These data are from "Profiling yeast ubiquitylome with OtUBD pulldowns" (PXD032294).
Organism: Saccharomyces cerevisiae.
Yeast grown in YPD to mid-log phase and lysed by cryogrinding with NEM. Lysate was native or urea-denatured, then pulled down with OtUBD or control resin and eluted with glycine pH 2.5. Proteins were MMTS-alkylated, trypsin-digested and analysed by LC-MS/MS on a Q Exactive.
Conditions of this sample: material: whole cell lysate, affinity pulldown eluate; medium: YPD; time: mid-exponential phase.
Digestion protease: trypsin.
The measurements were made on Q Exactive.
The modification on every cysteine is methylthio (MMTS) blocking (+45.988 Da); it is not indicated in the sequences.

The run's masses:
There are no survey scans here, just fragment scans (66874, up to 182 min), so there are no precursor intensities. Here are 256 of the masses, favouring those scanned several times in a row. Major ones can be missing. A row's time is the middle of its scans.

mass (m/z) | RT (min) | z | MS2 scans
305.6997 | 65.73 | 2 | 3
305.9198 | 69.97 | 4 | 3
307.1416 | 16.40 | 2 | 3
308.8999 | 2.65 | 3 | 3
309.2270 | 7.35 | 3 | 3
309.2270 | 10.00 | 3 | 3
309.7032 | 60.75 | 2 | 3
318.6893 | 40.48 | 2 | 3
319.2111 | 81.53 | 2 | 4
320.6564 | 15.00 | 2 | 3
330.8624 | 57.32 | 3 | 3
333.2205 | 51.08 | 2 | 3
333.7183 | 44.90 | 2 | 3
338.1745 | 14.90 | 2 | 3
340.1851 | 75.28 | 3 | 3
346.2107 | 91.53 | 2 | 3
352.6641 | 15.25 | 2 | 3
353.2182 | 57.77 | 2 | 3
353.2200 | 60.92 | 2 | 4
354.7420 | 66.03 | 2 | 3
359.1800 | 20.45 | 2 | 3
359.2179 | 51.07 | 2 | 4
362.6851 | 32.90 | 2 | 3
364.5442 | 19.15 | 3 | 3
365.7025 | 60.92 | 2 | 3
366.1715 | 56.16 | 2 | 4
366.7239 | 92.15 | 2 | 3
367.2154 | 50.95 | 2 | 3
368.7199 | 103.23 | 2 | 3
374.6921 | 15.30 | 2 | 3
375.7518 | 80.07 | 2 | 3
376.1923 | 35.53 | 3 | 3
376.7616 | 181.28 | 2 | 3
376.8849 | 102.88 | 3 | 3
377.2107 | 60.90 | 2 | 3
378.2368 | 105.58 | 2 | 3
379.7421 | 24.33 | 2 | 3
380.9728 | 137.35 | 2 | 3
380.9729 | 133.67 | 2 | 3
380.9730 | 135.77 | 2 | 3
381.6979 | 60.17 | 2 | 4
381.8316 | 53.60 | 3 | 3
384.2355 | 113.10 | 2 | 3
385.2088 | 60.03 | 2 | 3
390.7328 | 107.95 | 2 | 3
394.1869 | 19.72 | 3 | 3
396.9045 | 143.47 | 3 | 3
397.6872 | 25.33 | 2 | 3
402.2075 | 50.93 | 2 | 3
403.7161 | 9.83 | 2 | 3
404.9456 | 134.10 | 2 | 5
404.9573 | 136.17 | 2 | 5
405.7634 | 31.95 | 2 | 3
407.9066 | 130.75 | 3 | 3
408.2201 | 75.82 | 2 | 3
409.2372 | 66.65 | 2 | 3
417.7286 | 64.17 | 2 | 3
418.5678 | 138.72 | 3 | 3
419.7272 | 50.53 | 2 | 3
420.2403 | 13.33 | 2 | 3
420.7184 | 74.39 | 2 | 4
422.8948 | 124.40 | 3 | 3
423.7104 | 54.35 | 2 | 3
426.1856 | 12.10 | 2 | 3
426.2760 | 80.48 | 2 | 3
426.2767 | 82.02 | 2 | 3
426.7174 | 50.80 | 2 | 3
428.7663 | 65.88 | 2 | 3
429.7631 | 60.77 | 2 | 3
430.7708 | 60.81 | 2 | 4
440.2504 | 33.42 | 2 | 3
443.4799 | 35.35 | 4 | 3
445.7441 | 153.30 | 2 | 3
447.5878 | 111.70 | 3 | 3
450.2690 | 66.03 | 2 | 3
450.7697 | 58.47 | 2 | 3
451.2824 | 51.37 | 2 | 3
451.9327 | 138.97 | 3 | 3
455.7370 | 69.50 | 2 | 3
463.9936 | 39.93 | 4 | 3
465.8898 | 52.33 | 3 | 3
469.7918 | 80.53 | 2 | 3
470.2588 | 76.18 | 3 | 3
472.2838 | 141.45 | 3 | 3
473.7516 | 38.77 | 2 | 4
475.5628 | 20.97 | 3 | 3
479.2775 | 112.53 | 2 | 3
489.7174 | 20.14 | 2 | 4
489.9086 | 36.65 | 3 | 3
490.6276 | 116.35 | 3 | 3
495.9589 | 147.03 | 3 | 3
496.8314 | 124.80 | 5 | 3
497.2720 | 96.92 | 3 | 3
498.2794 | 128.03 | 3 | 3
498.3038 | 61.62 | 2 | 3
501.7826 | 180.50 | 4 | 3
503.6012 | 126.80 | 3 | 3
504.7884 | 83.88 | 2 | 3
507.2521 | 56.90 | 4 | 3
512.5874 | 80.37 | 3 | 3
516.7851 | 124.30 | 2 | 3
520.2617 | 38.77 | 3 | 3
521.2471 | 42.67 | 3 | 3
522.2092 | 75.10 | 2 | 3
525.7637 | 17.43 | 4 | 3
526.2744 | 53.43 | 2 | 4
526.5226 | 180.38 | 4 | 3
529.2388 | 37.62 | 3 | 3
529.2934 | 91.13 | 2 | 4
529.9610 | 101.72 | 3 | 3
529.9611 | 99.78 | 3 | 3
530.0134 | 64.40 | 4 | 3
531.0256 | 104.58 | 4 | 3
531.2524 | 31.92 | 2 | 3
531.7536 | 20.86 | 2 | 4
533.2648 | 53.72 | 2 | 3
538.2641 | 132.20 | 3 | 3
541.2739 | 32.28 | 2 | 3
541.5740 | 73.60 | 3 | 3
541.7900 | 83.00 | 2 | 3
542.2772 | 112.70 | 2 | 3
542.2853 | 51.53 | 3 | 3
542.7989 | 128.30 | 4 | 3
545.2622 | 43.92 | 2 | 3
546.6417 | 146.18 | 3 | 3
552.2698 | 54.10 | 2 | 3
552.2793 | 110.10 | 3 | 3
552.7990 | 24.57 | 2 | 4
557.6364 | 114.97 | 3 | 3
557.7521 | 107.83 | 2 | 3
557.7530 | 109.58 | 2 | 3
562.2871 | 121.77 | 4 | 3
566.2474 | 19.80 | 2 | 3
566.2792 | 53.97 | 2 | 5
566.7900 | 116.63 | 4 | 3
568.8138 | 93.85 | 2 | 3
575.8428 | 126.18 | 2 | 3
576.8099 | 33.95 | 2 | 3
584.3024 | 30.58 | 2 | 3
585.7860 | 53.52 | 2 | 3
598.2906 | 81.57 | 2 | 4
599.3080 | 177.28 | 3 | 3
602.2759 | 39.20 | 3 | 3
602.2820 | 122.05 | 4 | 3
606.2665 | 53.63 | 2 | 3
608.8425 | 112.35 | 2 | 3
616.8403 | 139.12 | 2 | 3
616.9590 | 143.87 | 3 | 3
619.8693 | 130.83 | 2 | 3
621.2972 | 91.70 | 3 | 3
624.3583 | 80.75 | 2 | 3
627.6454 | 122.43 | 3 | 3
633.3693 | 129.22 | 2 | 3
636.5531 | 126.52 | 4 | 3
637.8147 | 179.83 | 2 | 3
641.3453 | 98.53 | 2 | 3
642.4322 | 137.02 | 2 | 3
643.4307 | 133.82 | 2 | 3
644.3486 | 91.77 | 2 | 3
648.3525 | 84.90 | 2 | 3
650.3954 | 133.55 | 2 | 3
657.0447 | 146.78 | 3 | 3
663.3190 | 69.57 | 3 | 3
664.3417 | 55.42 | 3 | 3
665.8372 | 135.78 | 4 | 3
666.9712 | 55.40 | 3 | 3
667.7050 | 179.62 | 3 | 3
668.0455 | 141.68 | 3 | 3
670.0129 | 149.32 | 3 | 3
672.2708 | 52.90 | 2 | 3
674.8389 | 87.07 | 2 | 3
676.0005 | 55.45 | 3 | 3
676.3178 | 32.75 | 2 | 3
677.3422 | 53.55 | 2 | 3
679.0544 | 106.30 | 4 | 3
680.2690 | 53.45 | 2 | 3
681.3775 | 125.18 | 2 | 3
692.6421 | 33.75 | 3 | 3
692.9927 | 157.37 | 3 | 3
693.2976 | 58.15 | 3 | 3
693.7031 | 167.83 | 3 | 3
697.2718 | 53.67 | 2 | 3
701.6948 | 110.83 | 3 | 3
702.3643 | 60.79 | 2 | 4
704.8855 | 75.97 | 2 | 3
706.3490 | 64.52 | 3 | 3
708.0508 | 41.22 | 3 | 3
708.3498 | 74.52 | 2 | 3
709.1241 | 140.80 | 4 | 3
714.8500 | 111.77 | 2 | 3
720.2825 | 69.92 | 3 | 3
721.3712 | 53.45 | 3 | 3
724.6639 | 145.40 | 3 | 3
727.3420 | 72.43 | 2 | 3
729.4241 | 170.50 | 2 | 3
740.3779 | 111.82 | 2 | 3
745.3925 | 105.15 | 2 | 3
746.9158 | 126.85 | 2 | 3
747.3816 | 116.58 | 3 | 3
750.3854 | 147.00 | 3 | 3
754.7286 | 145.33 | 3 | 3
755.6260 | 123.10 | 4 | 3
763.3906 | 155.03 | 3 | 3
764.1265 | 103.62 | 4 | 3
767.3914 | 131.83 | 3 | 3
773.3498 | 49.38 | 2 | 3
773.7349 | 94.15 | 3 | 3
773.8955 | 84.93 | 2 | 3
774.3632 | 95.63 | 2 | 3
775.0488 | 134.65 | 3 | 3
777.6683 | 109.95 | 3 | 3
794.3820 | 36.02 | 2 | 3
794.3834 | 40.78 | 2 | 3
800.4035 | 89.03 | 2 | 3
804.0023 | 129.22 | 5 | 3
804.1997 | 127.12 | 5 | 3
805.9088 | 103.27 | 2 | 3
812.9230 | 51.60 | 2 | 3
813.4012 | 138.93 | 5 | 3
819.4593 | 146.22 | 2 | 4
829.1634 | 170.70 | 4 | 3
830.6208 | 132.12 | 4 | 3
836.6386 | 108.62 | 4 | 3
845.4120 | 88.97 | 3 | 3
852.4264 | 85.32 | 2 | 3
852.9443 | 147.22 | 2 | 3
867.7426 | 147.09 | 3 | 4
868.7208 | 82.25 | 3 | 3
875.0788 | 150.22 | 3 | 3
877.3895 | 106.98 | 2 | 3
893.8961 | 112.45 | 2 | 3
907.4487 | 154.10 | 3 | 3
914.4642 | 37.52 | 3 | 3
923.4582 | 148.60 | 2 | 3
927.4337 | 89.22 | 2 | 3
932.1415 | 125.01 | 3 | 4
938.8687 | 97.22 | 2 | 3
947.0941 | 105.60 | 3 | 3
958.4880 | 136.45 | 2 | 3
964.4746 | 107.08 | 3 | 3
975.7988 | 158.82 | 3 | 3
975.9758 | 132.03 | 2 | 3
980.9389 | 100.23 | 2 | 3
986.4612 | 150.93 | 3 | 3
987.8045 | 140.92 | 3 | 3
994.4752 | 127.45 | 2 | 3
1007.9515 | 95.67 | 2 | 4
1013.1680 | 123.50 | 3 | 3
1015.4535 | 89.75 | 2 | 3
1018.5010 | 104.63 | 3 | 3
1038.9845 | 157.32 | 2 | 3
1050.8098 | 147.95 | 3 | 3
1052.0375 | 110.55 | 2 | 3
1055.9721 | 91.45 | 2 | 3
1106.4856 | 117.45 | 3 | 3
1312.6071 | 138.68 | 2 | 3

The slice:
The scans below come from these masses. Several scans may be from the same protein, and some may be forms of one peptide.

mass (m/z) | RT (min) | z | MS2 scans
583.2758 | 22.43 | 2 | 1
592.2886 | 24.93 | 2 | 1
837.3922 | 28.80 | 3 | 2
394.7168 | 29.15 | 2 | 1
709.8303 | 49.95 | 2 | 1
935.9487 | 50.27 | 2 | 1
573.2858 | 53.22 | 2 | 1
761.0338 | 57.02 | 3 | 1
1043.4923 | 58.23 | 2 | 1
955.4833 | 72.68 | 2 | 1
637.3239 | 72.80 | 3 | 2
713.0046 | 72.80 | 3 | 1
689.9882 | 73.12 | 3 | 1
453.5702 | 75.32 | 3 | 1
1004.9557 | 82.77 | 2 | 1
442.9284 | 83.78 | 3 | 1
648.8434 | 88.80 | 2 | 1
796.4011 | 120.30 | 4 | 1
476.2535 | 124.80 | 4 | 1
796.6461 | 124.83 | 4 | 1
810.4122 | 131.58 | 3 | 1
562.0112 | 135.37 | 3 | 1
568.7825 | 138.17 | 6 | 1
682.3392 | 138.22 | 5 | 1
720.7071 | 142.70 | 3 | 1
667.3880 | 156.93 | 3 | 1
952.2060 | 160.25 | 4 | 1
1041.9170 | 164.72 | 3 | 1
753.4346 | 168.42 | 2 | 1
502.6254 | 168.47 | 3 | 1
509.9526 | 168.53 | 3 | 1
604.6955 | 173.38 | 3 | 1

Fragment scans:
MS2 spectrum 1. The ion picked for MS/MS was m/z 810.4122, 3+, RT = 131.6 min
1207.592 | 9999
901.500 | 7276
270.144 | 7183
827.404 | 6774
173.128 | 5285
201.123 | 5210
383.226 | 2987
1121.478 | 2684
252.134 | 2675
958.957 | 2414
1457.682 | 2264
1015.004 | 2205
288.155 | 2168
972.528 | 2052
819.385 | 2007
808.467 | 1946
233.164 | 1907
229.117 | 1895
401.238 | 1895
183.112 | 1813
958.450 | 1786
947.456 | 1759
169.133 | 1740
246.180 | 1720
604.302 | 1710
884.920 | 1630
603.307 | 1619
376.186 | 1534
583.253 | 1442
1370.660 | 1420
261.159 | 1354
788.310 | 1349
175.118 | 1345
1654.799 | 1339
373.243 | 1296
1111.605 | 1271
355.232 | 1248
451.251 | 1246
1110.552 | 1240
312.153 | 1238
Sequences that fit:
1. LSSILFDPVSYPYKTDNDQVK (0.99)
Protein: Nucleoporin NUP145 (NUP145, P49687)
Peak identities: a2+ 173.128 | b2-H2O+ 183.112 | b2+ 201.123 | LF-CO internal 233.164 | y2+ 246.180 | LF internal 261.159 | b3-H2O+ 270.144 | b3+ 288.155 | DPV internal 312.153 | a4+ 373.243 | LFD internal 376.186 | b4-H2O+ 383.226 | b4+ 401.238 | y5+ 603.307 | y10++ 604.302 | y7+ 819.385 | y14++ 827.404 | y15++ 884.920 | y16++ 958.450 | y16++ isotope 958.957 | b9+ 972.528 | y17++ 1015.004 | y9+ 1110.552 | y10+ 1207.592 | y11+ 1370.660 | y12+ 1457.682

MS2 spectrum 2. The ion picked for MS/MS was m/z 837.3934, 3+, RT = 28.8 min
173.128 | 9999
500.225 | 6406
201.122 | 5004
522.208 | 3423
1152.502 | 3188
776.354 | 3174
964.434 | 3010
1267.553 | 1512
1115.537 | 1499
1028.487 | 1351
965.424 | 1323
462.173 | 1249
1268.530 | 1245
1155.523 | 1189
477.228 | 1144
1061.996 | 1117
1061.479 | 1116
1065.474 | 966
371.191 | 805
Sequences that fit:
1. SLSTPQREESKDSTSTGNQSNEK (0.90)
Protein: Arrestin-related trafficking adapter 3 (ALY2, P47029)
Peak identities: a2+ 173.128 | b2+ 201.122 | b4-H2O+ 371.191 | y4+ 477.228 | y7+ 776.354 | y9+ 964.434 | b9+ 1028.487 | y19++ 1061.479 | y10+ 1065.474 | b10+ 1115.537 | y11+ 1152.502 | y21++ 1155.523 | y12+ 1267.553

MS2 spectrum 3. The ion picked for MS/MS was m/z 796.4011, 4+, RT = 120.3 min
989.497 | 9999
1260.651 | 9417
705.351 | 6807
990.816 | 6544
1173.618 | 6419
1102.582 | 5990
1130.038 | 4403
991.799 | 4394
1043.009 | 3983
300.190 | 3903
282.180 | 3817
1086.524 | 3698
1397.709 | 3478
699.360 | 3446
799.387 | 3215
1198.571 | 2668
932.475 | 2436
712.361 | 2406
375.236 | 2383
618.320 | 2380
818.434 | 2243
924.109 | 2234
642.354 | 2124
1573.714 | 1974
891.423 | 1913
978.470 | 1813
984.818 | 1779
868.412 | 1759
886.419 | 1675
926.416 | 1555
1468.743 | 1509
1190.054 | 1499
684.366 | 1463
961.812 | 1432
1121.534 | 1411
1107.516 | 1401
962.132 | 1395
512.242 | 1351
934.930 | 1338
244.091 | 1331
Sequences that fit:
1. VLSLSSSLHSSPNNSGFAHSALGNLSNESLR (0.99)
Protein: Arrestin-related trafficking adapter 3 (ALY2, P47029)
Peak identities: NE internal 244.091 | b3-H2O+ 282.180 | b3+ 300.190 | y3+ 375.236 | y5+ 618.320 | y13++ 699.360 | y6+ 705.351 | b14++ 712.361 | y23+++ 799.387 | y7+ 818.434 | y27+++ 924.109 | y8+ 932.475 | y28+++ 961.812 | y9+ 989.497 | y29+++ 990.816 | y20++ 1043.009 | y21++ 1086.524 | y10+ 1102.582 | y22-NH3++ 1121.534 | y22++ 1130.038 | y11+ 1173.618 | y23-NH3++ 1190.054 | y23++ 1198.571 | y12+ 1260.651 | y13+ 1397.709 | y14+ 1468.743

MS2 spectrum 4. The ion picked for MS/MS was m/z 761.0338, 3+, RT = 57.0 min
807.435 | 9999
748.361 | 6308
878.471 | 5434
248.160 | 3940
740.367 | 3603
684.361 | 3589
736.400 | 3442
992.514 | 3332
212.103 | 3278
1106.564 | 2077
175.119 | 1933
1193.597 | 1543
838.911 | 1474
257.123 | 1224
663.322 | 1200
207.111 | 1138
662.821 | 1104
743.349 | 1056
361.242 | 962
Sequences that fit:
1. KKM(ox)DASAPNESNNAANNFLTK (0.90)
Protein: Arrestin-related trafficking adapter 3 (ALY2, P47029)
Peak identities: PN internal 212.103 | y2+ 248.160 | NAA internal 257.123 | y3+ 361.242 | b7-CH4SO+ 684.361 | y6+ 736.400 | b7+ 748.361 | y7+ 807.435 | y8+ 878.471 | y9+ 992.514 | y10+ 1106.564 | y11+ 1193.597

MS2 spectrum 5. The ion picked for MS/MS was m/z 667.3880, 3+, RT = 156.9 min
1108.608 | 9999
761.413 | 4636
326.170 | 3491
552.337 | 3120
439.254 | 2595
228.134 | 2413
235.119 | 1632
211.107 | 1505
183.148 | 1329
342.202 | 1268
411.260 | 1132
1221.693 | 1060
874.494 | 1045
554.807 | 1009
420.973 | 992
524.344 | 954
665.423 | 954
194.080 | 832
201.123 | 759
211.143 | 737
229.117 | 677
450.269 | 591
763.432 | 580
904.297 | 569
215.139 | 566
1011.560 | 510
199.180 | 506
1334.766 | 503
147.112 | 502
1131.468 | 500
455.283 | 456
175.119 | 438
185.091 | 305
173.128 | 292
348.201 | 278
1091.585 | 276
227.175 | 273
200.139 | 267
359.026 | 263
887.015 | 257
Sequences that fit:
1. VQPLDILIPHLPSTSLTR (0.90)
Protein: Arrestin-related trafficking adapter 3 (ALY2, P47029)
Peak identities: SL-CO internal 173.128 | y1+ 175.119 | PL-CO internal 183.148 | PS internal 185.091 | IL-CO internal 199.180 | a2+ 200.139 | SL internal 201.123 | b2-NH3+ 211.107 | PL internal 211.143 | LT internal 215.139 | IL internal 227.175 | b2+ 228.134 | LD internal 229.117 | PH internal 235.119 | PLD internal 326.170 | LDI internal 342.202 | IPH internal 348.201 | PLDI internal 439.254 | LDIL internal 455.283 | PLDIL internal 552.337 | y10++ 554.807 | PLDILI internal 665.423 | y7+ 761.413 | y8+ 874.494 | y16++ 887.015 | y9+ 1011.560 | y10-NH3+ 1091.585 | y10+ 1108.608 | y11+ 1221.693 | y12+ 1334.766

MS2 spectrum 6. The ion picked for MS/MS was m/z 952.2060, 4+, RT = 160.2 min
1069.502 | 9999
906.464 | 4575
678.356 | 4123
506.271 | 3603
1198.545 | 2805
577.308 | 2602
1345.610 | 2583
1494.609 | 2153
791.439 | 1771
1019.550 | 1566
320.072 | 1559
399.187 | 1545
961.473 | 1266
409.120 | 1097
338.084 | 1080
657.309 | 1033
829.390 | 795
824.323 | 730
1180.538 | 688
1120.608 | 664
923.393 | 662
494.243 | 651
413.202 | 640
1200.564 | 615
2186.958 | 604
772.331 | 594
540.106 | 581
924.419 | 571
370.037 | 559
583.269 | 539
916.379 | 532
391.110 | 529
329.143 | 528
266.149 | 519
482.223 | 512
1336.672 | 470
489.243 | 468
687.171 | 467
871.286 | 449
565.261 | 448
Sequences that fit:
1. VNEDSFLRPNDS(ph)YVDLLEPSVDTTIDITAPYAR (0.45)
2. VNEDSFLRPNDSY(ph)VDLLEPSVDTTIDITAPYAR (0.35)
Localization is not certain.
Protein: Arrestin-related trafficking adapter 3 (ALY2, P47029), if the peptide is right
Peak identities (first sequence): PSVD internal 399.187 | EPSV internal 413.202 | y4-NH3+ 489.243 | y4+ 506.271 | y5+ 577.308 | y6+ 678.356 | y7+ 791.439 | y8+ 906.464 | b15++ 916.379 | b8+ 961.473 | y9+ 1019.550 | y12+ 1336.672 | b18+ 2186.958

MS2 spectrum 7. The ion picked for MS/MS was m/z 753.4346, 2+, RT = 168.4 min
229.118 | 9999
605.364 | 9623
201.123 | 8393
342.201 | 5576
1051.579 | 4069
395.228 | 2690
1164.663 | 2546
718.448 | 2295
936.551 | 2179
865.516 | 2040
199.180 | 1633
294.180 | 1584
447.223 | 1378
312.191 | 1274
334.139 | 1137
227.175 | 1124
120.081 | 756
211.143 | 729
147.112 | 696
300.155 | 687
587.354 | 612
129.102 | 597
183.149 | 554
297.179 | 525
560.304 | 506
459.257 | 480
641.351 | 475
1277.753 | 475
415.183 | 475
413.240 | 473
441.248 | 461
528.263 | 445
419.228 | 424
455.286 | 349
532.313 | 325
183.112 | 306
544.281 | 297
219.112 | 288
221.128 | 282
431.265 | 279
Sequences that fit:
1. DIILDAFLPITFK (0.99)
Protein: Arrestin-related trafficking adapter 3 (ALY2, P47029)
Peak identities: immonium F 120.081 | y1-H2O+ 129.102 | y1+ 147.112 | LP-CO internal 183.149 | II-CO internal 199.180 | a2+ 201.123 | LP internal 211.143 | AF internal 219.112 | II internal 227.175 | b2+ 229.118 | y2+ 294.180 | LDA internal 300.155 | PIT internal 312.191 | DAF internal 334.139 | b3+ 342.201 | y3+ 395.228 | ILDA internal 413.240 | LDAF internal 447.223 | b4+ 455.286 | PITF internal 459.257 | y5-H2O+ 587.354 | y5+ 605.364 | b6+ 641.351 | y6+ 718.448 | y7+ 865.516 | y8+ 936.551 | y9+ 1051.579 | y10+ 1164.663 | y11+ 1277.753

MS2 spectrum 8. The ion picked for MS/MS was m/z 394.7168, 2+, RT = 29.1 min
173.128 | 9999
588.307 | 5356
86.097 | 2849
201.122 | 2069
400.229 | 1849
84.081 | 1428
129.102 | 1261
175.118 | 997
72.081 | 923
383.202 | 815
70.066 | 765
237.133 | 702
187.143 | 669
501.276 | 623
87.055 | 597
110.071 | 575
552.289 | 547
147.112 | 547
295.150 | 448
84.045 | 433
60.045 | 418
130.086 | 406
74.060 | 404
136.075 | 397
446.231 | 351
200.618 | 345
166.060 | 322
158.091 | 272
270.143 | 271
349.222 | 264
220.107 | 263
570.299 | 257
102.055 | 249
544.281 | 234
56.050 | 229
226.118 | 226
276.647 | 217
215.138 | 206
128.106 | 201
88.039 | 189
Sequences that fit:
1. SLSTPQR (0.99)
Protein: Arrestin-related trafficking adapter 3 (ALY2, P47029)
Peak identities: a1+ 60.045 | immonium P 70.066 | immonium T 74.060 | immonium Q-NH3 84.045 | immonium L/I 86.097 | y1-NH3+ 158.091 | a2+ 173.128 | y1+ 175.118 | b2+ 201.122 | PQ internal 226.118 | b3-H2O+ 270.143 | y3-NH3+ 383.202 | y3+ 400.229 | y4+ 501.276 | y5-H2O+ 570.299 | y5+ 588.307

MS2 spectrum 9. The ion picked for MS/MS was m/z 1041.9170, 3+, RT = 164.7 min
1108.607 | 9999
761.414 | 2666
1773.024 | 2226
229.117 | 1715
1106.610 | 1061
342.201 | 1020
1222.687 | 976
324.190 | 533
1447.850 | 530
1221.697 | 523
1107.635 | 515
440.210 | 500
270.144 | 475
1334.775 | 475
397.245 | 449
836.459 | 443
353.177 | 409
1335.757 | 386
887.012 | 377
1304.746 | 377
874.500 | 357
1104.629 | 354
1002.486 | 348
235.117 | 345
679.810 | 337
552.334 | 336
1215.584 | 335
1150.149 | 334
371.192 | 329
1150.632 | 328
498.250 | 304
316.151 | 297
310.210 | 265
Against scan 5, the neutral mass is about 1123.59 Da heavier. Recurring here: scan 5's y7+, y8+, y10+, y11+, y12+ and y16++.
Sequences that fit:
1. EVLSSPVLSPN(deam)VQPLDILIPHLPSTSLTR (0.75)
2. EVLSSPVLSPNVQ(deam)PLDILIPHLPSTSLTR (0.15)
Localization is not certain.
Protein: Arrestin-related trafficking adapter 3 (ALY2, P47029)
Peak identities (first sequence): b2+ 229.117 | PH internal 235.117 | PVL internal 310.210 | b3-H2O+ 324.190 | b3+ 342.201 | SSPV internal 371.192 | SPVL internal 397.245 | PN(deam)VQ internal 440.210 | b5-H2O+ 498.250 | PLDIL internal 552.334 | y7+ 761.414 | y8+ 874.500 | y16++ 887.012 | y20++ 1106.610 | y10+ 1108.607 | y21++ 1150.149 | y11+ 1221.697 | y24++ 1304.746 | y12+ 1334.775 | y13+ 1447.850 | y16+ 1773.024

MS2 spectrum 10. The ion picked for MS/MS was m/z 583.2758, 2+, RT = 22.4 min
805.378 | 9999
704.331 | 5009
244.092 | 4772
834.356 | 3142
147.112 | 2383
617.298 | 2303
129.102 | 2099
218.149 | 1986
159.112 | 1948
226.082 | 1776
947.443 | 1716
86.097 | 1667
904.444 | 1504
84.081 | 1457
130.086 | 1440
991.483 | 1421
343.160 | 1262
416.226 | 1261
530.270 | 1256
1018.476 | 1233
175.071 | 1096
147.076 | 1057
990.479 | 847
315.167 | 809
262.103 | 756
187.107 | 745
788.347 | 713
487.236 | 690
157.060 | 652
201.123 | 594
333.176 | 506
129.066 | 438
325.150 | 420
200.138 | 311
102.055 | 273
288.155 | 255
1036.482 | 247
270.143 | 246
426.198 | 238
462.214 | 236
Sequences that fit:
1. SSSVTSSNGPSR (0.99)
Protein: Arrestin-related trafficking adapter 3 (ALY2, P47029)
Peak identities: a2+ 147.076 | b2-H2O+ 157.060 | SV-CO internal 159.112 | b2+ 175.071 | SV internal 187.107 | VT internal 201.123 | b3-H2O+ 244.092 | b3+ 262.103 | SVT-H2O internal 270.143 | SVT internal 288.155 | b4-H2O+ 343.160 | y4+ 416.226 | b5+ 462.214 | y10-H2O++ 487.236 | y5+ 530.270 | y6+ 617.298 | y7+ 704.331 | y8-NH3+ 788.347 | y8+ 805.378 | y9+ 904.444 | y10+ 991.483

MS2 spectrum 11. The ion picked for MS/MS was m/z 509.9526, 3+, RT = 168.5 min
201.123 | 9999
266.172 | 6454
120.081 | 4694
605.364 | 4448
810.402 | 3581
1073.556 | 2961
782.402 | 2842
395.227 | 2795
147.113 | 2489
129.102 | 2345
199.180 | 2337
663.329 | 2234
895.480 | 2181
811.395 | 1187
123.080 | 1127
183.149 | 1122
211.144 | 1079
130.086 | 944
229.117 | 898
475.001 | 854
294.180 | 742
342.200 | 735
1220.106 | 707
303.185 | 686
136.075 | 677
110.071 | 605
Compared with scan 7, this peptide measures about 21.98 Da heavier. The peaks in common include that scan's b2+, b3+, y1+, y2+, y3+ and y5+. Moved by the same mass: scan 7's b6+ to 663.329, y9+ to 1073.556.
Sequences that fit:
1. DIILDAFLPITFK and a sodium ion in place of a proton (+21.982 Da), position not fixed by the fragments (0.90)
Protein: Arrestin-related trafficking adapter 3 (ALY2, P47029)
Peak identities: immonium F 120.081 | y1-H2O+ 129.102 | y1-NH3+ 130.086 | y1+ 147.113 | LP-CO internal 183.149 | a2+ 201.123 | LP internal 211.144 | b2+ 229.117 | y2+ 294.180 | y5++ 303.185 | b3+ 342.200 | y3+ 395.227 | y5+ 605.364 | b6+ 663.329 | a7+ 782.402 | b7+ 810.402 | y9+ 1073.556

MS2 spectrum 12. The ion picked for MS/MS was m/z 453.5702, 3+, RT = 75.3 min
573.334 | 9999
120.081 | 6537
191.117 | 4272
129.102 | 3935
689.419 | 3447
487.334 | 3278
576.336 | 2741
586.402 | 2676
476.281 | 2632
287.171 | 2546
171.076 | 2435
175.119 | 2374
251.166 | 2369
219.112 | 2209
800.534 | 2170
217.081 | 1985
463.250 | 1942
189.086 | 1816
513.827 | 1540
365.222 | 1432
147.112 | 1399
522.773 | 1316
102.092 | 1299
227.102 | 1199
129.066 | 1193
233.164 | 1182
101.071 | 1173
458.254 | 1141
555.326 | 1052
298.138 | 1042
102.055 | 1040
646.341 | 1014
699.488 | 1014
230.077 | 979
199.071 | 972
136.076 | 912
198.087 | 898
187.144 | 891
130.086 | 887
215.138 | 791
Sequences that fit:
1. ESVQDNLPSTIR (0.90)
Protein: Arrestin-related trafficking adapter 3 (ALY2, P47029)
Peak identities: immonium Q 101.071 | a1+ 102.055 | y1+ 175.119 | a2+ 189.086 | b2-H2O+ 199.071 | b2+ 217.081 | y5++ 287.171 | b3-H2O+ 298.138 | y4+ 476.281 | y5-H2O+ 555.326 | y5+ 573.334

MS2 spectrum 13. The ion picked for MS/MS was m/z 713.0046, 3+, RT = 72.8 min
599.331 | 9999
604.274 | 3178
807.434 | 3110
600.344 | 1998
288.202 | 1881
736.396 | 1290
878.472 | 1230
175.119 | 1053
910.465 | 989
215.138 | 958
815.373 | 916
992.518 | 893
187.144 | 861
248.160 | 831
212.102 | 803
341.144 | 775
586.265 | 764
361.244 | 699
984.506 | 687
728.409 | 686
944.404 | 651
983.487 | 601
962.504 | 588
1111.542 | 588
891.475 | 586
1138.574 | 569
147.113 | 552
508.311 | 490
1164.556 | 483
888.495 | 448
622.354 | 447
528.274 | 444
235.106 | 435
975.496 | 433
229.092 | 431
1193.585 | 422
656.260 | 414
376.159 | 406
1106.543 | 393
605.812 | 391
Against scan 4, the neutral mass is about 144.09 Da lighter. The peaks in common include that scan's y2+, y3+, y6+, y7+, y8+, y9+ and y11+. Moved by the same mass: scan 4's b7+ to 604.274 (b6+ here).
Sequences that fit:
1. KMDASAPNESNNAANNFLTK (0.99)
Protein: Arrestin-related trafficking adapter 3 (ALY2, P47029)
Peak identities: y1+ 147.113 | y2+ 248.160 | PNE internal 341.144 | y3+ 361.244 | NNF internal 376.159 | y4+ 508.311 | b6-H2O+ 586.265 | b6+ 604.274 | y5+ 622.354 | PNESNN internal 656.260 | y6+ 736.396 | y7+ 807.434 | b8+ 815.373 | y8+ 878.472 | b9+ 944.404 | y9-NH3+ 975.496 | y9+ 992.518 | y11+ 1193.585

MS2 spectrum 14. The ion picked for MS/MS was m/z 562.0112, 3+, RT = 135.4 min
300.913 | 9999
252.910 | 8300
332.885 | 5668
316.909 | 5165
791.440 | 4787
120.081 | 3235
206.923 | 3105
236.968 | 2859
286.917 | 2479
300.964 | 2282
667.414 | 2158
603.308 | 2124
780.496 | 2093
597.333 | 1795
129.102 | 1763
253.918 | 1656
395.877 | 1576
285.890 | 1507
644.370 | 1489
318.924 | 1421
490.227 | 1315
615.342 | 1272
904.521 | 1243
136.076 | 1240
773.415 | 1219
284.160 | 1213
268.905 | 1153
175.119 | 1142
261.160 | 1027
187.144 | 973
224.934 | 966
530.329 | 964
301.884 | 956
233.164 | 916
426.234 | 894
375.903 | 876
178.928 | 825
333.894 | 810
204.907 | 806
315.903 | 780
Sequences that fit:
1. LKIPSQLIFNAQALK (0.90)
Protein: Nucleoporin NUP145 (NUP145, P49687)
Peak identities: immonium F 120.081 | y1-H2O+ 129.102 | y5+ 530.329 | y6+ 644.370 | b6+ 667.414 | b7+ 780.496 | y7+ 791.440 | y8+ 904.521

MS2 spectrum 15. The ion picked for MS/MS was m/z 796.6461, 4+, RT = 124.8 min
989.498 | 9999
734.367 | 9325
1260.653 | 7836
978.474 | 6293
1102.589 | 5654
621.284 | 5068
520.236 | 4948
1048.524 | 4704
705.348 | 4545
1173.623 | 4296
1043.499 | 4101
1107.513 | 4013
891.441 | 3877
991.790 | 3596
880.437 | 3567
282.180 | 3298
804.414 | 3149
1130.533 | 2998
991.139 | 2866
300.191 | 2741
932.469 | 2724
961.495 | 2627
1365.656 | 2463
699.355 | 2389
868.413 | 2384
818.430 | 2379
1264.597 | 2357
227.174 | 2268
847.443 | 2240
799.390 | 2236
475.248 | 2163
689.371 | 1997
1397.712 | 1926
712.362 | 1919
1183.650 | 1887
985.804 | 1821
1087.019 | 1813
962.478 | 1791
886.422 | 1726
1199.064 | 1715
Against scan 3, this peptide measures about 0.98 Da heavier. The peaks in common include scan 3's y7+, y8+, y9+, y10+, y11+, y12+, y13+ and y13++. Moved by the same mass, divided by the ion's charge: that scan's y20++ to 1043.499, y21++ to 1087.019, y22++ to 1130.533, y23++ to 1199.064, y29+++ to 991.139.
Sequences that fit:
1. VLSLSSSLHSSPNN(deam)SGFAHSALGNLSNESLR (0.55)
2. VLSLSSSLHSSPN(deam)NSGFAHSALGNLSNESLR (0.40)
Localization is not certain.
Protein: Arrestin-related trafficking adapter 3 (ALY2, P47029)
Peak identities (first sequence): b3-H2O+ 282.180 | b3+ 300.191 | y13++ 699.355 | y6+ 705.348 | y7+ 818.430 | y17++ 880.437 | y8+ 932.469 | y9+ 989.498 | y29+++ 991.139 | y20++ 1043.499 | y21++ 1087.019 | y10+ 1102.589 | y22++ 1130.533 | y11+ 1173.623 | y23++ 1199.064 | y12+ 1260.653 | y13+ 1397.712

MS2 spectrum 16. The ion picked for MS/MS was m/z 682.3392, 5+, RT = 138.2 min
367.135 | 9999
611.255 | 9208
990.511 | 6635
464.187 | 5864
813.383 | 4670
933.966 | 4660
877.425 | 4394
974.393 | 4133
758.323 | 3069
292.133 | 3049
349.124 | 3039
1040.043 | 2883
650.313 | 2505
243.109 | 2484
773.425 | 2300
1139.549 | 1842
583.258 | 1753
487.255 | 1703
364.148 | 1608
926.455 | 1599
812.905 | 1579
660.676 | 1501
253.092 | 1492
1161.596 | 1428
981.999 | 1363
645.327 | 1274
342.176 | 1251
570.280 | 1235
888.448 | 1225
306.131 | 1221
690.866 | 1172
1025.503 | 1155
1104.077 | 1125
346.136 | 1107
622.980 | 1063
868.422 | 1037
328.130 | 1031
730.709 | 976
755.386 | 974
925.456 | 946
Sequences that fit:
1. HDNPFFTDLNQVLIEDELKNHDKNELNR (0.99)
Protein: Arrestin-related trafficking adapter 3 (ALY2, P47029)
Peak identities: NQ internal 243.109 | b2+ 253.092 | b5++ 306.131 | NQV internal 342.176 | FTD-H2O internal 346.136 | b3-H2O+ 349.124 | FTD internal 364.148 | b3+ 367.135 | b4+ 464.187 | y9++ 570.280 | a5+ 583.258 | b5+ 611.255 | y15+++ 622.980 | y5+ 645.327 | y16+++ 660.676 | y11++ 690.866 | y12++ 755.386 | b6+ 758.323 | y6+ 773.425 | y13++ 812.905 | y14-H2O++ 868.422 | y14++ 877.425 | y7+ 888.448 | y15-NH3++ 925.456 | y15++ 933.966 | b8+ 974.393 | y16-NH3++ 981.999 | y16++ 990.511 | y8+ 1025.503 | y17++ 1040.043 | y18++ 1104.077 | y9+ 1139.549

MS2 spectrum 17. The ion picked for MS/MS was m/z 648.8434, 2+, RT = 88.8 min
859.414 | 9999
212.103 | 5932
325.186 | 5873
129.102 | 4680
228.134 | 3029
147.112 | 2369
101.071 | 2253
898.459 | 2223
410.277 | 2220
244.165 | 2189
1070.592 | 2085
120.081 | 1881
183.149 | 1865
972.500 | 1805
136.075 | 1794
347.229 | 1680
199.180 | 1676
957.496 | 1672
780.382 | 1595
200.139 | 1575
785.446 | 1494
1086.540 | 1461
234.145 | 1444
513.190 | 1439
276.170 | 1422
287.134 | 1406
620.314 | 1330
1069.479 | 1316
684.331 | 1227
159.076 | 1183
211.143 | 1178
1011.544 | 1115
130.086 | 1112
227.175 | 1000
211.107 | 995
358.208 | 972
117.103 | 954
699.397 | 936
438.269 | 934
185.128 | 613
Sequences that fit:
1. LPNLPNDAN(deam)LSK (0.60)
2. LPNLPN(deam)DANLSK (0.35)
Localization is not certain.
Protein: Arrestin-related trafficking adapter 3 (ALY2, P47029)
Peak identities (first sequence): y1-H2O+ 129.102 | y1-NH3+ 130.086 | y1+ 147.112 | a2+ 183.149 | b2+ 211.143 | y2+ 234.145 | b3+ 325.186 | y3+ 347.229 | a4+ 410.277 | b4+ 438.269 | PNDAN(deam) internal 513.190 | y8+ 859.414 | y9+ 972.500 | y10+ 1086.540

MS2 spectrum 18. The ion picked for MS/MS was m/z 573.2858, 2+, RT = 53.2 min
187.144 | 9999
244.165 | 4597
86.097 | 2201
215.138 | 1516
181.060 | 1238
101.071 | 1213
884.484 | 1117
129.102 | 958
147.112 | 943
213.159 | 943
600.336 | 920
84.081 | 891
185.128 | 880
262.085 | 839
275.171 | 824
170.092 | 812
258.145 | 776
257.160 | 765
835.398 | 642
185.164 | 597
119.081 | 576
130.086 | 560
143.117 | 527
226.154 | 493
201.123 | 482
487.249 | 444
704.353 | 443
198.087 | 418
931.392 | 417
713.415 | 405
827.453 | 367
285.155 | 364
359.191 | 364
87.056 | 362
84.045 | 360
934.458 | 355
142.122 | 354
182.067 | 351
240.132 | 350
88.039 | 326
Sequences that fit:
1. NM(ox)GNLLQDPK (0.99)
Protein: Arrestin-related trafficking adapter 3 (ALY2, P47029)
Peak identities: immonium Q-NH3 84.045 | immonium K-NH3 84.081 | immonium L/I 86.097 | a1+ 87.056 | immonium D 88.039 | immonium Q 101.071 | y1-H2O+ 129.102 | y1-NH3+ 130.086 | y1+ 147.112 | b2-CH4SO+ 198.087 | y2-H2O+ 226.154 | y2+ 244.165 | b2+ 262.085 | GNL internal 285.155 | y3+ 359.191 | y4+ 487.249 | y5+ 600.336 | y6+ 713.415 | y7+ 827.453 | y8+ 884.484

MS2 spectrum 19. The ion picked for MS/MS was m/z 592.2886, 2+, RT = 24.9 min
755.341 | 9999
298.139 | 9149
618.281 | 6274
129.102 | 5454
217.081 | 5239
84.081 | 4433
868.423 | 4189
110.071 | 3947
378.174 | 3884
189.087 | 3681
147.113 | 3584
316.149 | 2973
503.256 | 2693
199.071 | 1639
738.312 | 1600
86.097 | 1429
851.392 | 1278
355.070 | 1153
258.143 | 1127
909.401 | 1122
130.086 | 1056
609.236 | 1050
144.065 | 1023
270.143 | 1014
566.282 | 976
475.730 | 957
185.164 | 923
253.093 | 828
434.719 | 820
Sequences that fit:
1. DTVLHDNNQK (0.99)
Protein: Arrestin-related trafficking adapter 3 (ALY2, P47029)
Peak identities: immonium K-NH3 84.081 | immonium L/I 86.097 | immonium H 110.071 | y1-H2O+ 129.102 | y1-NH3+ 130.086 | y1+ 147.113 | a2+ 189.087 | b2-H2O+ 199.071 | b2+ 217.081 | HD internal 253.093 | y2-NH3+ 258.143 | b3-H2O+ 298.139 | b3+ 316.149 | y6++ 378.174 | y7++ 434.719 | y4+ 503.256 | y5+ 618.281 | y6-NH3+ 738.312 | y6+ 755.341 | y7-NH3+ 851.392 | y7+ 868.423 | b8+ 909.401

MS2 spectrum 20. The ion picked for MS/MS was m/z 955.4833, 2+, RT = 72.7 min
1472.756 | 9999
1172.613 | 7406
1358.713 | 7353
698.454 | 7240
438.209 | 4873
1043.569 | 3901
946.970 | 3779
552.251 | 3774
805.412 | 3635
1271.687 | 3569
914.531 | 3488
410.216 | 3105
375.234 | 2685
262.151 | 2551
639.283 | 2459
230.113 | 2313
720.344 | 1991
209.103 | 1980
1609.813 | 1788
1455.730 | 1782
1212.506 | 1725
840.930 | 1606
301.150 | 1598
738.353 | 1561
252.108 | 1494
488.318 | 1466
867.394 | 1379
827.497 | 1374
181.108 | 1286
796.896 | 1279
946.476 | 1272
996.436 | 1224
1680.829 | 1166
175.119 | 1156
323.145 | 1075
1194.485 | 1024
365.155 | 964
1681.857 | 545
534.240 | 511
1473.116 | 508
Sequences that fit:
1. TQAHNSVEESEPIIISR (0.99)
Protein: Arrestin-related trafficking adapter 3 (ALY2, P47029)
Peak identities: y1+ 175.119 | AH-CO internal 181.108 | AH internal 209.103 | b2+ 230.113 | HN internal 252.108 | y2+ 262.151 | b3+ 301.150 | AHN internal 323.145 | y3+ 375.234 | a4+ 410.216 | b4+ 438.209 | y4+ 488.318 | b5-H2O+ 534.240 | b5+ 552.251 | b6+ 639.283 | y6+ 698.454 | b7-H2O+ 720.344 | b7+ 738.353 | y14-NH3++ 796.896 | y14++ 805.412 | y7+ 827.497 | y15++ 840.930 | b8+ 867.394 | y8+ 914.531 | parent-H2O++ 946.476 | parent-NH3++ 946.970 | b9+ 996.436 | y9+ 1043.569 | y10+ 1172.613 | b11+ 1212.506 | y11+ 1271.687 | y12+ 1358.713 | y13-NH3+ 1455.730 | y13+ 1472.756 | y14+ 1609.813

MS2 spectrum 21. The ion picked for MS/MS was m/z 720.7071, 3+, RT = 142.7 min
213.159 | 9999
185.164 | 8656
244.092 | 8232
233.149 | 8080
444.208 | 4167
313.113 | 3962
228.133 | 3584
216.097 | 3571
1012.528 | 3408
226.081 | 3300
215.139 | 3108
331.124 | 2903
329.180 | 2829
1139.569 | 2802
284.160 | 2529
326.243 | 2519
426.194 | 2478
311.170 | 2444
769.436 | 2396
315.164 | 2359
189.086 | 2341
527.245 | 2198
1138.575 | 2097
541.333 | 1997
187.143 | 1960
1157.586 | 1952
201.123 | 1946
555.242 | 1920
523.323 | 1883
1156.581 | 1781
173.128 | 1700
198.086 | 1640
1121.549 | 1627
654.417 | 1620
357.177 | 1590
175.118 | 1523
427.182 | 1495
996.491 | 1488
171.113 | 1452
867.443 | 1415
Sequences that fit:
1. VLINTLDNESGLQSINESTL (0.90)
Protein: Arrestin-related trafficking adapter 3 (ALY2, P47029)
Peak identities: GL internal 171.113 | SI-CO internal 173.128 | a2+ 185.164 | ST internal 189.086 | NT-H2O internal 198.086 | SI internal 201.123 | b2+ 213.159 | y2-H2O+ 215.139 | NT internal 216.097 | NE-H2O internal 226.081 | IN internal 228.133 | y2+ 233.149 | NE internal 244.092 | INT-H2O internal 311.170 | NES-H2O internal 313.113 | SIN internal 315.164 | b3+ 326.243 | INT internal 329.180 | NES internal 331.124 | INE internal 357.177 | NTLD internal 444.208 | b5-H2O+ 523.323 | b5+ 541.333 | b6+ 654.417 | b7+ 769.436 | b9+ 1012.528 | b11-H2O+ 1138.575 | b11-H2O+ isotope 1139.569 | b11+ 1156.581 | b11+ isotope 1157.586

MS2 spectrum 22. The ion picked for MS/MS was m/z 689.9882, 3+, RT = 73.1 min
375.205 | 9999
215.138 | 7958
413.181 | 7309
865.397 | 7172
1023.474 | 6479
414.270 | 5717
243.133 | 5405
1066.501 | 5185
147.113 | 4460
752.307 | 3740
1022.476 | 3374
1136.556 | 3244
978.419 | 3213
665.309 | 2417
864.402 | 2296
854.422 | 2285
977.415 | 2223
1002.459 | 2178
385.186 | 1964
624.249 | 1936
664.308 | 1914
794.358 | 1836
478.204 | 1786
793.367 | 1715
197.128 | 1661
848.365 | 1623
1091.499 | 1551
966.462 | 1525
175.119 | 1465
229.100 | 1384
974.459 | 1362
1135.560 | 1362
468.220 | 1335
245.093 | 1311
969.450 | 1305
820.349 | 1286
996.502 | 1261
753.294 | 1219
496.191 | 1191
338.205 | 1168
Sequences that fit:
1. FN(-nh3)NHQQLHPDTSYENIK (0.50)
2. FNN(-nh3)HQQLHPDTSYENIK (0.20)
Localization is not certain.
Protein: Arrestin-related trafficking adapter 3 (ALY2, P47029), if the peptide is right
Peak identities (first sequence): y1+ 147.113 | b2+ 245.093 | b4+ 496.191 | b5+ 624.249 | b6+ 752.307 | b7-NH3+ 848.365 | y7+ 854.422 | b7+ 865.397 | y8+ 969.450 | a8+ 974.459 | b8+ 1002.459 | y9+ 1066.501

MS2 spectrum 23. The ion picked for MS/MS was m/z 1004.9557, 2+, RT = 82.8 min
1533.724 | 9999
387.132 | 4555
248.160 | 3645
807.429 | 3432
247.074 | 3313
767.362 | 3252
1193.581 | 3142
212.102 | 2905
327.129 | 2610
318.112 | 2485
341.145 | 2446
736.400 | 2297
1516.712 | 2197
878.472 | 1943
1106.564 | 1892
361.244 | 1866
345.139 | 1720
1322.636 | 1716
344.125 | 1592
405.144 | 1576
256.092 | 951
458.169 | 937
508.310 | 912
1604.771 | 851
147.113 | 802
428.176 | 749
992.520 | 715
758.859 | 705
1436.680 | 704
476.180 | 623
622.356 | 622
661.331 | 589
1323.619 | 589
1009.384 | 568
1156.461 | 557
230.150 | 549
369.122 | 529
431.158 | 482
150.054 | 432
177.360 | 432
Relative to scan 13, the neutral mass is about 128.10 Da lighter. Recurring here: scan 13's y3+, y4+, y5+, y6+, y7+, y8+, y9+ and y11+. Moved by the same mass: that scan's b6+ to 476.180 (b5+ here).
Sequences that fit:
1. MDASAPNESNNAANNFLTK (0.99)
Protein: Arrestin-related trafficking adapter 3 (ALY2, P47029)
Peak identities: y1+ 147.113 | PN internal 212.102 | y2-H2O+ 230.150 | b2+ 247.074 | y2+ 248.160 | b3+ 318.112 | PNE internal 341.145 | DASA internal 345.139 | y3+ 361.244 | b4-H2O+ 387.132 | b4+ 405.144 | PNES internal 428.176 | b5-H2O+ 458.169 | b5+ 476.180 | y4+ 508.310 | y5+ 622.356 | y6+ 736.400 | y14-NH3++ 758.859 | y14++ 767.362 | y7+ 807.429 | y8+ 878.472 | y9+ 992.520 | y10+ 1106.564 | y11+ 1193.581 | y12+ 1322.636 | y13+ 1436.680 | y14-NH3+ 1516.712 | y14+ 1533.724 | y15+ 1604.771

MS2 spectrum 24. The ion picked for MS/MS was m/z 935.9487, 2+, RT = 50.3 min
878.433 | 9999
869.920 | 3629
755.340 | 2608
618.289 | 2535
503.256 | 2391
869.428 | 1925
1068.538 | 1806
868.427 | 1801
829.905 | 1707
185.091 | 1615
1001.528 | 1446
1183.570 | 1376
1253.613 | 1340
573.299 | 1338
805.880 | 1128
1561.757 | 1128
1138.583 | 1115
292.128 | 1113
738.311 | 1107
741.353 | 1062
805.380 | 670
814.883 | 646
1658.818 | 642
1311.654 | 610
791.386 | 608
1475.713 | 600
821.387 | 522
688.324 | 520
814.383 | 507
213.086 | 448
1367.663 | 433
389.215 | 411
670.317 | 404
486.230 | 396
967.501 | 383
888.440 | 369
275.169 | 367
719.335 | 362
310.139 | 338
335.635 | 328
Against scan 19, this peptide measures about 687.32 Da heavier. The peaks in common include scan 19's y4+, y5+, y6+ and y7+.
Sequences that fit:
1. DPPSYKDTVLHDNNQK (0.99)
Protein: Arrestin-related trafficking adapter 3 (ALY2, P47029)
Peak identities: a2+ 185.091 | b2+ 213.086 | y2+ 275.169 | b3-H2O+ 292.128 | b3+ 310.139 | y3+ 389.215 | y4-NH3+ 486.230 | y4+ 503.256 | PPSYK internal 573.299 | y5+ 618.289 | b6-H2O+ 670.317 | b6+ 688.324 | y6-NH3+ 738.311 | y6+ 755.340 | y14-NH3++ 821.387 | y14++ 829.905 | y7+ 868.427 | y15-H2O++ 869.428 | y15-NH3++ 869.920 | y15++ 878.433 | y8+ 967.501 | y9+ 1068.538 | y10+ 1183.570 | b11+ 1253.613 | y11+ 1311.654 | y13+ 1561.757 | y14+ 1658.818

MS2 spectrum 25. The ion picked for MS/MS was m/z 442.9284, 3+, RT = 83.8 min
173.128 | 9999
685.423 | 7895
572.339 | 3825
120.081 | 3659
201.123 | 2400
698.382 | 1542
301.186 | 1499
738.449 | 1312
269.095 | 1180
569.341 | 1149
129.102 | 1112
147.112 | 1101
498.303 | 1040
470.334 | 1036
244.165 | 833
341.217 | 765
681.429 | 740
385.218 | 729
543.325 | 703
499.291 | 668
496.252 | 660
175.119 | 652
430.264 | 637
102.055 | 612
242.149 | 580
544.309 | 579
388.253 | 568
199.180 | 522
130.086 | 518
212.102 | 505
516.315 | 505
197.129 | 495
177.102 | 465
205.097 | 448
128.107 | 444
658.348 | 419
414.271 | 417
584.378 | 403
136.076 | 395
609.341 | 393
Sequences that fit:
1. IRDLAELQLQK (0.90)
Protein: Nucleoporin NUP145 (NUP145, P49687)
Peak identities: immonium E 102.055 | y1-H2O+ 129.102 | y1-NH3+ 130.086 | y1+ 147.112 | b3+ 385.218 | y3+ 388.253 | b4+ 498.303 | y4-NH3+ 499.291 | y4+ 516.315 | b5+ 569.341 | b6+ 698.382

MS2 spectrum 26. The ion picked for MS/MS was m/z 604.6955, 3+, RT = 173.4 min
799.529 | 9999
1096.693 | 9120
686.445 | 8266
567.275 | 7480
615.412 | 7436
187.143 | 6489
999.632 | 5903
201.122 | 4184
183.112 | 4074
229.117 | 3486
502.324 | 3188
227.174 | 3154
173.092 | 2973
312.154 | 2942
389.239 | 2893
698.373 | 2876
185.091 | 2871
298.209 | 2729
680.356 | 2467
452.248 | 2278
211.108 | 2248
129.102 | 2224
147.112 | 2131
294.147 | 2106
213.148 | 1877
Sequences that fit:
1. EVTATTLPSLLALLLEK (0.99)
Protein: Heterotrimeric G protein gamma subunit GPG1 (GPG1, P53130)
Peak identities: y1-H2O+ 129.102 | y1+ 147.112 | TA internal 173.092 | PS internal 185.091 | a2+ 201.122 | b2-H2O+ 211.108 | LL internal 227.174 | b2+ 229.117 | b3-H2O+ 312.154 | y3+ 389.239 | y4+ 502.324 | y5+ 615.412 | y6+ 686.445 | b7-H2O+ 698.373 | y7+ 799.529 | y9+ 999.632 | y10+ 1096.693

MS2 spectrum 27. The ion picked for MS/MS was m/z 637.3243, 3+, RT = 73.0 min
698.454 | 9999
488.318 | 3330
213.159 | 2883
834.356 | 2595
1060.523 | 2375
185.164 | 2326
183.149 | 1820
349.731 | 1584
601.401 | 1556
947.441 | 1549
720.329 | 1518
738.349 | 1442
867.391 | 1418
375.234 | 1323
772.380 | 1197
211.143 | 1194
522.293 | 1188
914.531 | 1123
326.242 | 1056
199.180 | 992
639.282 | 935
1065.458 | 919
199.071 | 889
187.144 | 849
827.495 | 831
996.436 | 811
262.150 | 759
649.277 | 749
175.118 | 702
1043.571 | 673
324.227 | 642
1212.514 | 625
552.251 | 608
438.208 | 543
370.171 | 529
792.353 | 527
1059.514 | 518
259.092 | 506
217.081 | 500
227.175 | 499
The same neutral mass as scan 20, in a different charge state and at about the same time. The peaks in common include scan 20's y1+, y2+, y3+, y4+, y6+, y7+, y8+ and y9+.
Sequences that fit:
1. TQAHNSVEESEPIIISR (0.99)
Protein: Arrestin-related trafficking adapter 3 (ALY2, P47029)
Peak identities: y1+ 175.118 | PI-CO internal 183.149 | ES-H2O internal 199.071 | II-CO internal 199.180 | PI internal 211.143 | ES internal 217.081 | II internal 227.175 | EE internal 259.092 | y2+ 262.150 | PII internal 324.227 | y6++ 349.731 | y3+ 375.234 | b4+ 438.208 | y4+ 488.318 | y9++ 522.293 | b5+ 552.251 | y5+ 601.401 | b6+ 639.282 | y6+ 698.454 | b7+ 738.349 | y7+ 827.495 | b8+ 867.391 | y8+ 914.531 | b9+ 996.436 | y9+ 1043.571 | b10-H2O+ 1065.458 | b11+ 1212.514

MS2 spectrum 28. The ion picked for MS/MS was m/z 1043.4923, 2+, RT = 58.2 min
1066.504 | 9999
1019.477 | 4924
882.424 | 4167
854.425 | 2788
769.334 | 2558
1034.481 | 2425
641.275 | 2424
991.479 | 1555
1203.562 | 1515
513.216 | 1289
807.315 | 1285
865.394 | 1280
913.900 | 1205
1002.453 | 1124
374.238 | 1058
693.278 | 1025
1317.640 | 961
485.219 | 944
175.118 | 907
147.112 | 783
Sequences that fit:
1. FNNHQQLHPDTSYENIK via the M+1 peak (0.99)
Protein: Arrestin-related trafficking adapter 3 (ALY2, P47029)
Peak identities: y1+ 147.112 | y3+ 374.238 | b4+ 513.216 | b5+ 641.275 | b6+ 769.334 | y7+ 854.425 | b7-NH3+ 865.394 | b7+ 882.424 | a8+ 991.479 | b8-NH3+ 1002.453 | b8+ 1019.477 | parent-NH3++ 1034.481 | y9+ 1066.504 | y10+ 1203.562

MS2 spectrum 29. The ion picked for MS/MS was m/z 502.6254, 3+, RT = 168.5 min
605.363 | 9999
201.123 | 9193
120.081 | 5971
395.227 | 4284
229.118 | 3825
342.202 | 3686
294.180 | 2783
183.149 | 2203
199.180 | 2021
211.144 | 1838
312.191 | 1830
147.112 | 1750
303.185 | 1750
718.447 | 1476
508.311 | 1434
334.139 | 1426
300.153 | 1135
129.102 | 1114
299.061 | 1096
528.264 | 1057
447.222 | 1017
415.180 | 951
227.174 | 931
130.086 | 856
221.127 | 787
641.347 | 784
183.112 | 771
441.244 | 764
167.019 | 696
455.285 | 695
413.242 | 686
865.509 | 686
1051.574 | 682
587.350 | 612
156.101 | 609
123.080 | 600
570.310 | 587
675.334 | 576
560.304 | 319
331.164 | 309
The same neutral mass as scan 7, at another charge and at about the same time. Recurring here: that scan's b6+, y1+, y2+, y3+, y5+, y6+, y7+ and y9+.
Sequences that fit:
1. DIILDAFLPITFK (0.99)
Protein: Arrestin-related trafficking adapter 3 (ALY2, P47029)
Peak identities: immonium F 120.081 | y1-H2O+ 129.102 | y1-NH3+ 130.086 | y1+ 147.112 | LP-CO internal 183.149 | II-CO internal 199.180 | a2+ 201.123 | LP internal 211.144 | II internal 227.174 | b2+ 229.118 | y2+ 294.180 | LDA internal 300.153 | y5++ 303.185 | PIT internal 312.191 | DAF internal 334.139 | b3+ 342.202 | y3+ 395.227 | LDAF internal 447.222 | b4+ 455.285 | y4+ 508.311 | b5+ 570.310 | y5-H2O+ 587.350 | y5+ 605.363 | b6+ 641.347 | y6+ 718.447 | y7+ 865.509 | y9+ 1051.574

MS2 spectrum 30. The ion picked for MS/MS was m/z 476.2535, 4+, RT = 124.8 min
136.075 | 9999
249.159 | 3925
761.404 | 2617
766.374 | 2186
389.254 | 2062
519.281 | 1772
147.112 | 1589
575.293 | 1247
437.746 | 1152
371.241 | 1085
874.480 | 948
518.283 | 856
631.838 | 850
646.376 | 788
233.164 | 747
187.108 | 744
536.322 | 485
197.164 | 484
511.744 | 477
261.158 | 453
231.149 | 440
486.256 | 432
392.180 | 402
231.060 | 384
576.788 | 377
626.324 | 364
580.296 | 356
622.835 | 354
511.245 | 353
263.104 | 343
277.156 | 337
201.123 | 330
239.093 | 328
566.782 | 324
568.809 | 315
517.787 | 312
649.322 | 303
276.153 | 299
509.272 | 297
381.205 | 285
Sequences that fit:
1. KFLFDDVYLDKEIEK (0.99)
Protein: Nucleoporin NUP145 (NUP145, P49687)
Peak identities: immonium Y 136.075 | y1+ 147.112 | DD internal 231.060 | FL-CO internal 233.164 | YL-CO internal 249.159 | FL internal 261.158 | FD internal 263.104 | y2+ 276.153 | YL internal 277.156 | b3-H2O+ 371.241 | y6++ 381.205 | b3+ 389.254 | YLD internal 392.180 | y7++ 437.746 | LDKE internal 486.256 | y4+ 518.283 | y8++ 519.281 | b4+ 536.322 | y9++ 568.809 | y10++ 626.324 | y5+ 646.376 | y6+ 761.404 | b6+ 766.374 | y7+ 874.480

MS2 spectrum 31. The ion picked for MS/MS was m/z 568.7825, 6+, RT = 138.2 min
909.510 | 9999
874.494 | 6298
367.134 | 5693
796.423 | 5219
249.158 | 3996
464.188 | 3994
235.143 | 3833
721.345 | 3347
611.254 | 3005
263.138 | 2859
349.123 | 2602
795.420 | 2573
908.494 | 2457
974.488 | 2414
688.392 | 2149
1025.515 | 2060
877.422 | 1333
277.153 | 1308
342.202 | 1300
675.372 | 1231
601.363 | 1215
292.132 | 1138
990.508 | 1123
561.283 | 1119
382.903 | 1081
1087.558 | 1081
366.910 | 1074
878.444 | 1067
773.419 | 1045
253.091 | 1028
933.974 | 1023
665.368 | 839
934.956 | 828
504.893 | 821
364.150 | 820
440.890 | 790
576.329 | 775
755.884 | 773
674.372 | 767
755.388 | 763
Same neutral mass as scan 16, at another charge and at about the same time. The peaks in common include that scan's b4+, b5+, y6+, y8+, y12++, y14++, y15++ and y16++.
Sequences that fit:
1. HDNPFFTDLNQVLIEDELKNHDKNELNR (0.90)
Protein: Arrestin-related trafficking adapter 3 (ALY2, P47029)
Peak identities: b2+ 253.091 | b3-H2O+ 349.123 | FTD internal 364.150 | b3+ 367.134 | b4+ 464.188 | y9-H2O++ 561.283 | b5+ 611.254 | y12++ 755.388 | y12++ isotope 755.884 | y6+ 773.419 | y14++ 877.422 | y15++ 933.974 | y16++ 990.508 | y8+ 1025.515

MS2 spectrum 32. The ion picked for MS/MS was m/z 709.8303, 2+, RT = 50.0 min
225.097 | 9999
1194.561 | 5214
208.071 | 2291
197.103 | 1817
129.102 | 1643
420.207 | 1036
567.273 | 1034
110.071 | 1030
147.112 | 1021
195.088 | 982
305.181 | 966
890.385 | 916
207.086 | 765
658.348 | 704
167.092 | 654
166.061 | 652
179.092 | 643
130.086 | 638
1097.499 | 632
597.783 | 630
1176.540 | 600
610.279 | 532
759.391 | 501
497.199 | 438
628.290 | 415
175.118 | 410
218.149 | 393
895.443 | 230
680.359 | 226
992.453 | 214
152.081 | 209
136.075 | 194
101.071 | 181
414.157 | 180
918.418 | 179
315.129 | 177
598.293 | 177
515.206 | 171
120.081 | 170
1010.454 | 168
Sequences that fit:
1. SHPSDNTIFN(deam)SAK (0.99)
Protein: Arrestin-related trafficking adapter 3 (ALY2, P47029)
Peak identities: immonium H 110.071 | immonium F 120.081 | y1-H2O+ 129.102 | y1-NH3+ 130.086 | y1+ 147.112 | a2+ 197.103 | b2-H2O+ 207.086 | y2+ 218.149 | b2+ 225.097 | y3+ 305.181 | PSDN internal 414.157 | y4+ 420.207 | PSDNT internal 515.206 | y5+ 567.273 | y11++ 597.783 | PSDNTI internal 628.290 | y6+ 680.359 | y8+ 895.443 | y10+ 1097.499 | y11-H2O+ 1176.540 | y11+ 1194.561

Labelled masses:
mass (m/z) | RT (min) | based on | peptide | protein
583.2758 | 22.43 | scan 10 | SSSVTSSNGPSR | ALY2
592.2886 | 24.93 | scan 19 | DTVLHDNNQK | ALY2
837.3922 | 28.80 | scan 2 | SLSTPQREESKDSTSTGNQSNEK | ALY2
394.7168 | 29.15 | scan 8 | SLSTPQR | ALY2
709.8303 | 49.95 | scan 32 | SHPSDNTIFN(deam)SAK | ALY2
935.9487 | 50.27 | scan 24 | DPPSYKDTVLHDNNQK | ALY2
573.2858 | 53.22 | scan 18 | NM(ox)GNLLQDPK | ALY2
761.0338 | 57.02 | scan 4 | KKM(ox)DASAPNESNNAANNFLTK | ALY2
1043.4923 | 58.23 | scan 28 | FNNHQQLHPDTSYENIK via the M+1 peak | ALY2
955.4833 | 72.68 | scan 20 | TQAHNSVEESEPIIISR | ALY2
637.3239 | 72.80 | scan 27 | TQAHNSVEESEPIIISR | ALY2
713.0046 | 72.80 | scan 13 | KMDASAPNESNNAANNFLTK | ALY2
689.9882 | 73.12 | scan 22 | FN(-nh3)NHQQLHPDTSYENIK (uncertain) | ALY2, if the peptide is right
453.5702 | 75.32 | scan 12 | ESVQDNLPSTIR | ALY2
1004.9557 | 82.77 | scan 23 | MDASAPNESNNAANNFLTK | ALY2
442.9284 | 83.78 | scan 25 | IRDLAELQLQK | NUP145
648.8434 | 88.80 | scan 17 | LPNLPNDAN(deam)LSK (site uncertain) | ALY2
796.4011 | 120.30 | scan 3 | VLSLSSSLHSSPNNSGFAHSALGNLSNESLR | ALY2
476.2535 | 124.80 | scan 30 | KFLFDDVYLDKEIEK | NUP145
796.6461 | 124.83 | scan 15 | VLSLSSSLHSSPNN(deam)SGFAHSALGNLSNESLR (site uncertain) | ALY2
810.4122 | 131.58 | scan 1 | LSSILFDPVSYPYKTDNDQVK | NUP145
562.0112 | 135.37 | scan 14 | LKIPSQLIFNAQALK | NUP145
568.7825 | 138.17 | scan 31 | HDNPFFTDLNQVLIEDELKNHDKNELNR | ALY2
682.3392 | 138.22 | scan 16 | HDNPFFTDLNQVLIEDELKNHDKNELNR | ALY2
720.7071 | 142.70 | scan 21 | VLINTLDNESGLQSINESTL | ALY2
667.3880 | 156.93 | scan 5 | VQPLDILIPHLPSTSLTR | ALY2
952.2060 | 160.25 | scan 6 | VNEDSFLRPNDS(ph)YVDLLEPSVDTTIDITAPYAR (only a guess) | ALY2, if the peptide is right
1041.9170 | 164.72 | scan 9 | EVLSSPVLSPN(deam)VQPLDILIPHLPSTSLTR (site uncertain) | ALY2
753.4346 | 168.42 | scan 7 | DIILDAFLPITFK | ALY2
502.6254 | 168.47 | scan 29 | DIILDAFLPITFK | ALY2
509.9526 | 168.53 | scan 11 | DIILDAFLPITFK plus a sodium ion in place of a proton (+21.982 Da), site not determined | ALY2
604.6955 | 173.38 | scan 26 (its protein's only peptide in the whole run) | EVTATTLPSLLALLLEK | GPG1 (rests on one peptide)

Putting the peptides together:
- Scans 1, 14, 25 and 30: 4 peptides of Nucleoporin NUP145 (NUP145, P49687). These scans cover residues 788-802, 842-862, 938-948 and 1136-1150 of its 1317 residues.
- Scans 2, 3, 4, 5, 7, 8, 9, 10, 11, 12, 13, 15, 16, 17, 18, 19, 20, 21, 23, 24, 27, 28, 29, 31 and 32: 20 peptides of Arrestin-related trafficking adapter 3 (ALY2, P47029). These scans cover residues 124-144, 199-210, 342-358, 374-386, 434-445, 448-457, 476-492, 578-606, 617-629, 699-714, 774-796, 801-831, 837-876 and 1027-1046 of its 1046 residues. Scans 6 and 22 may belong here too.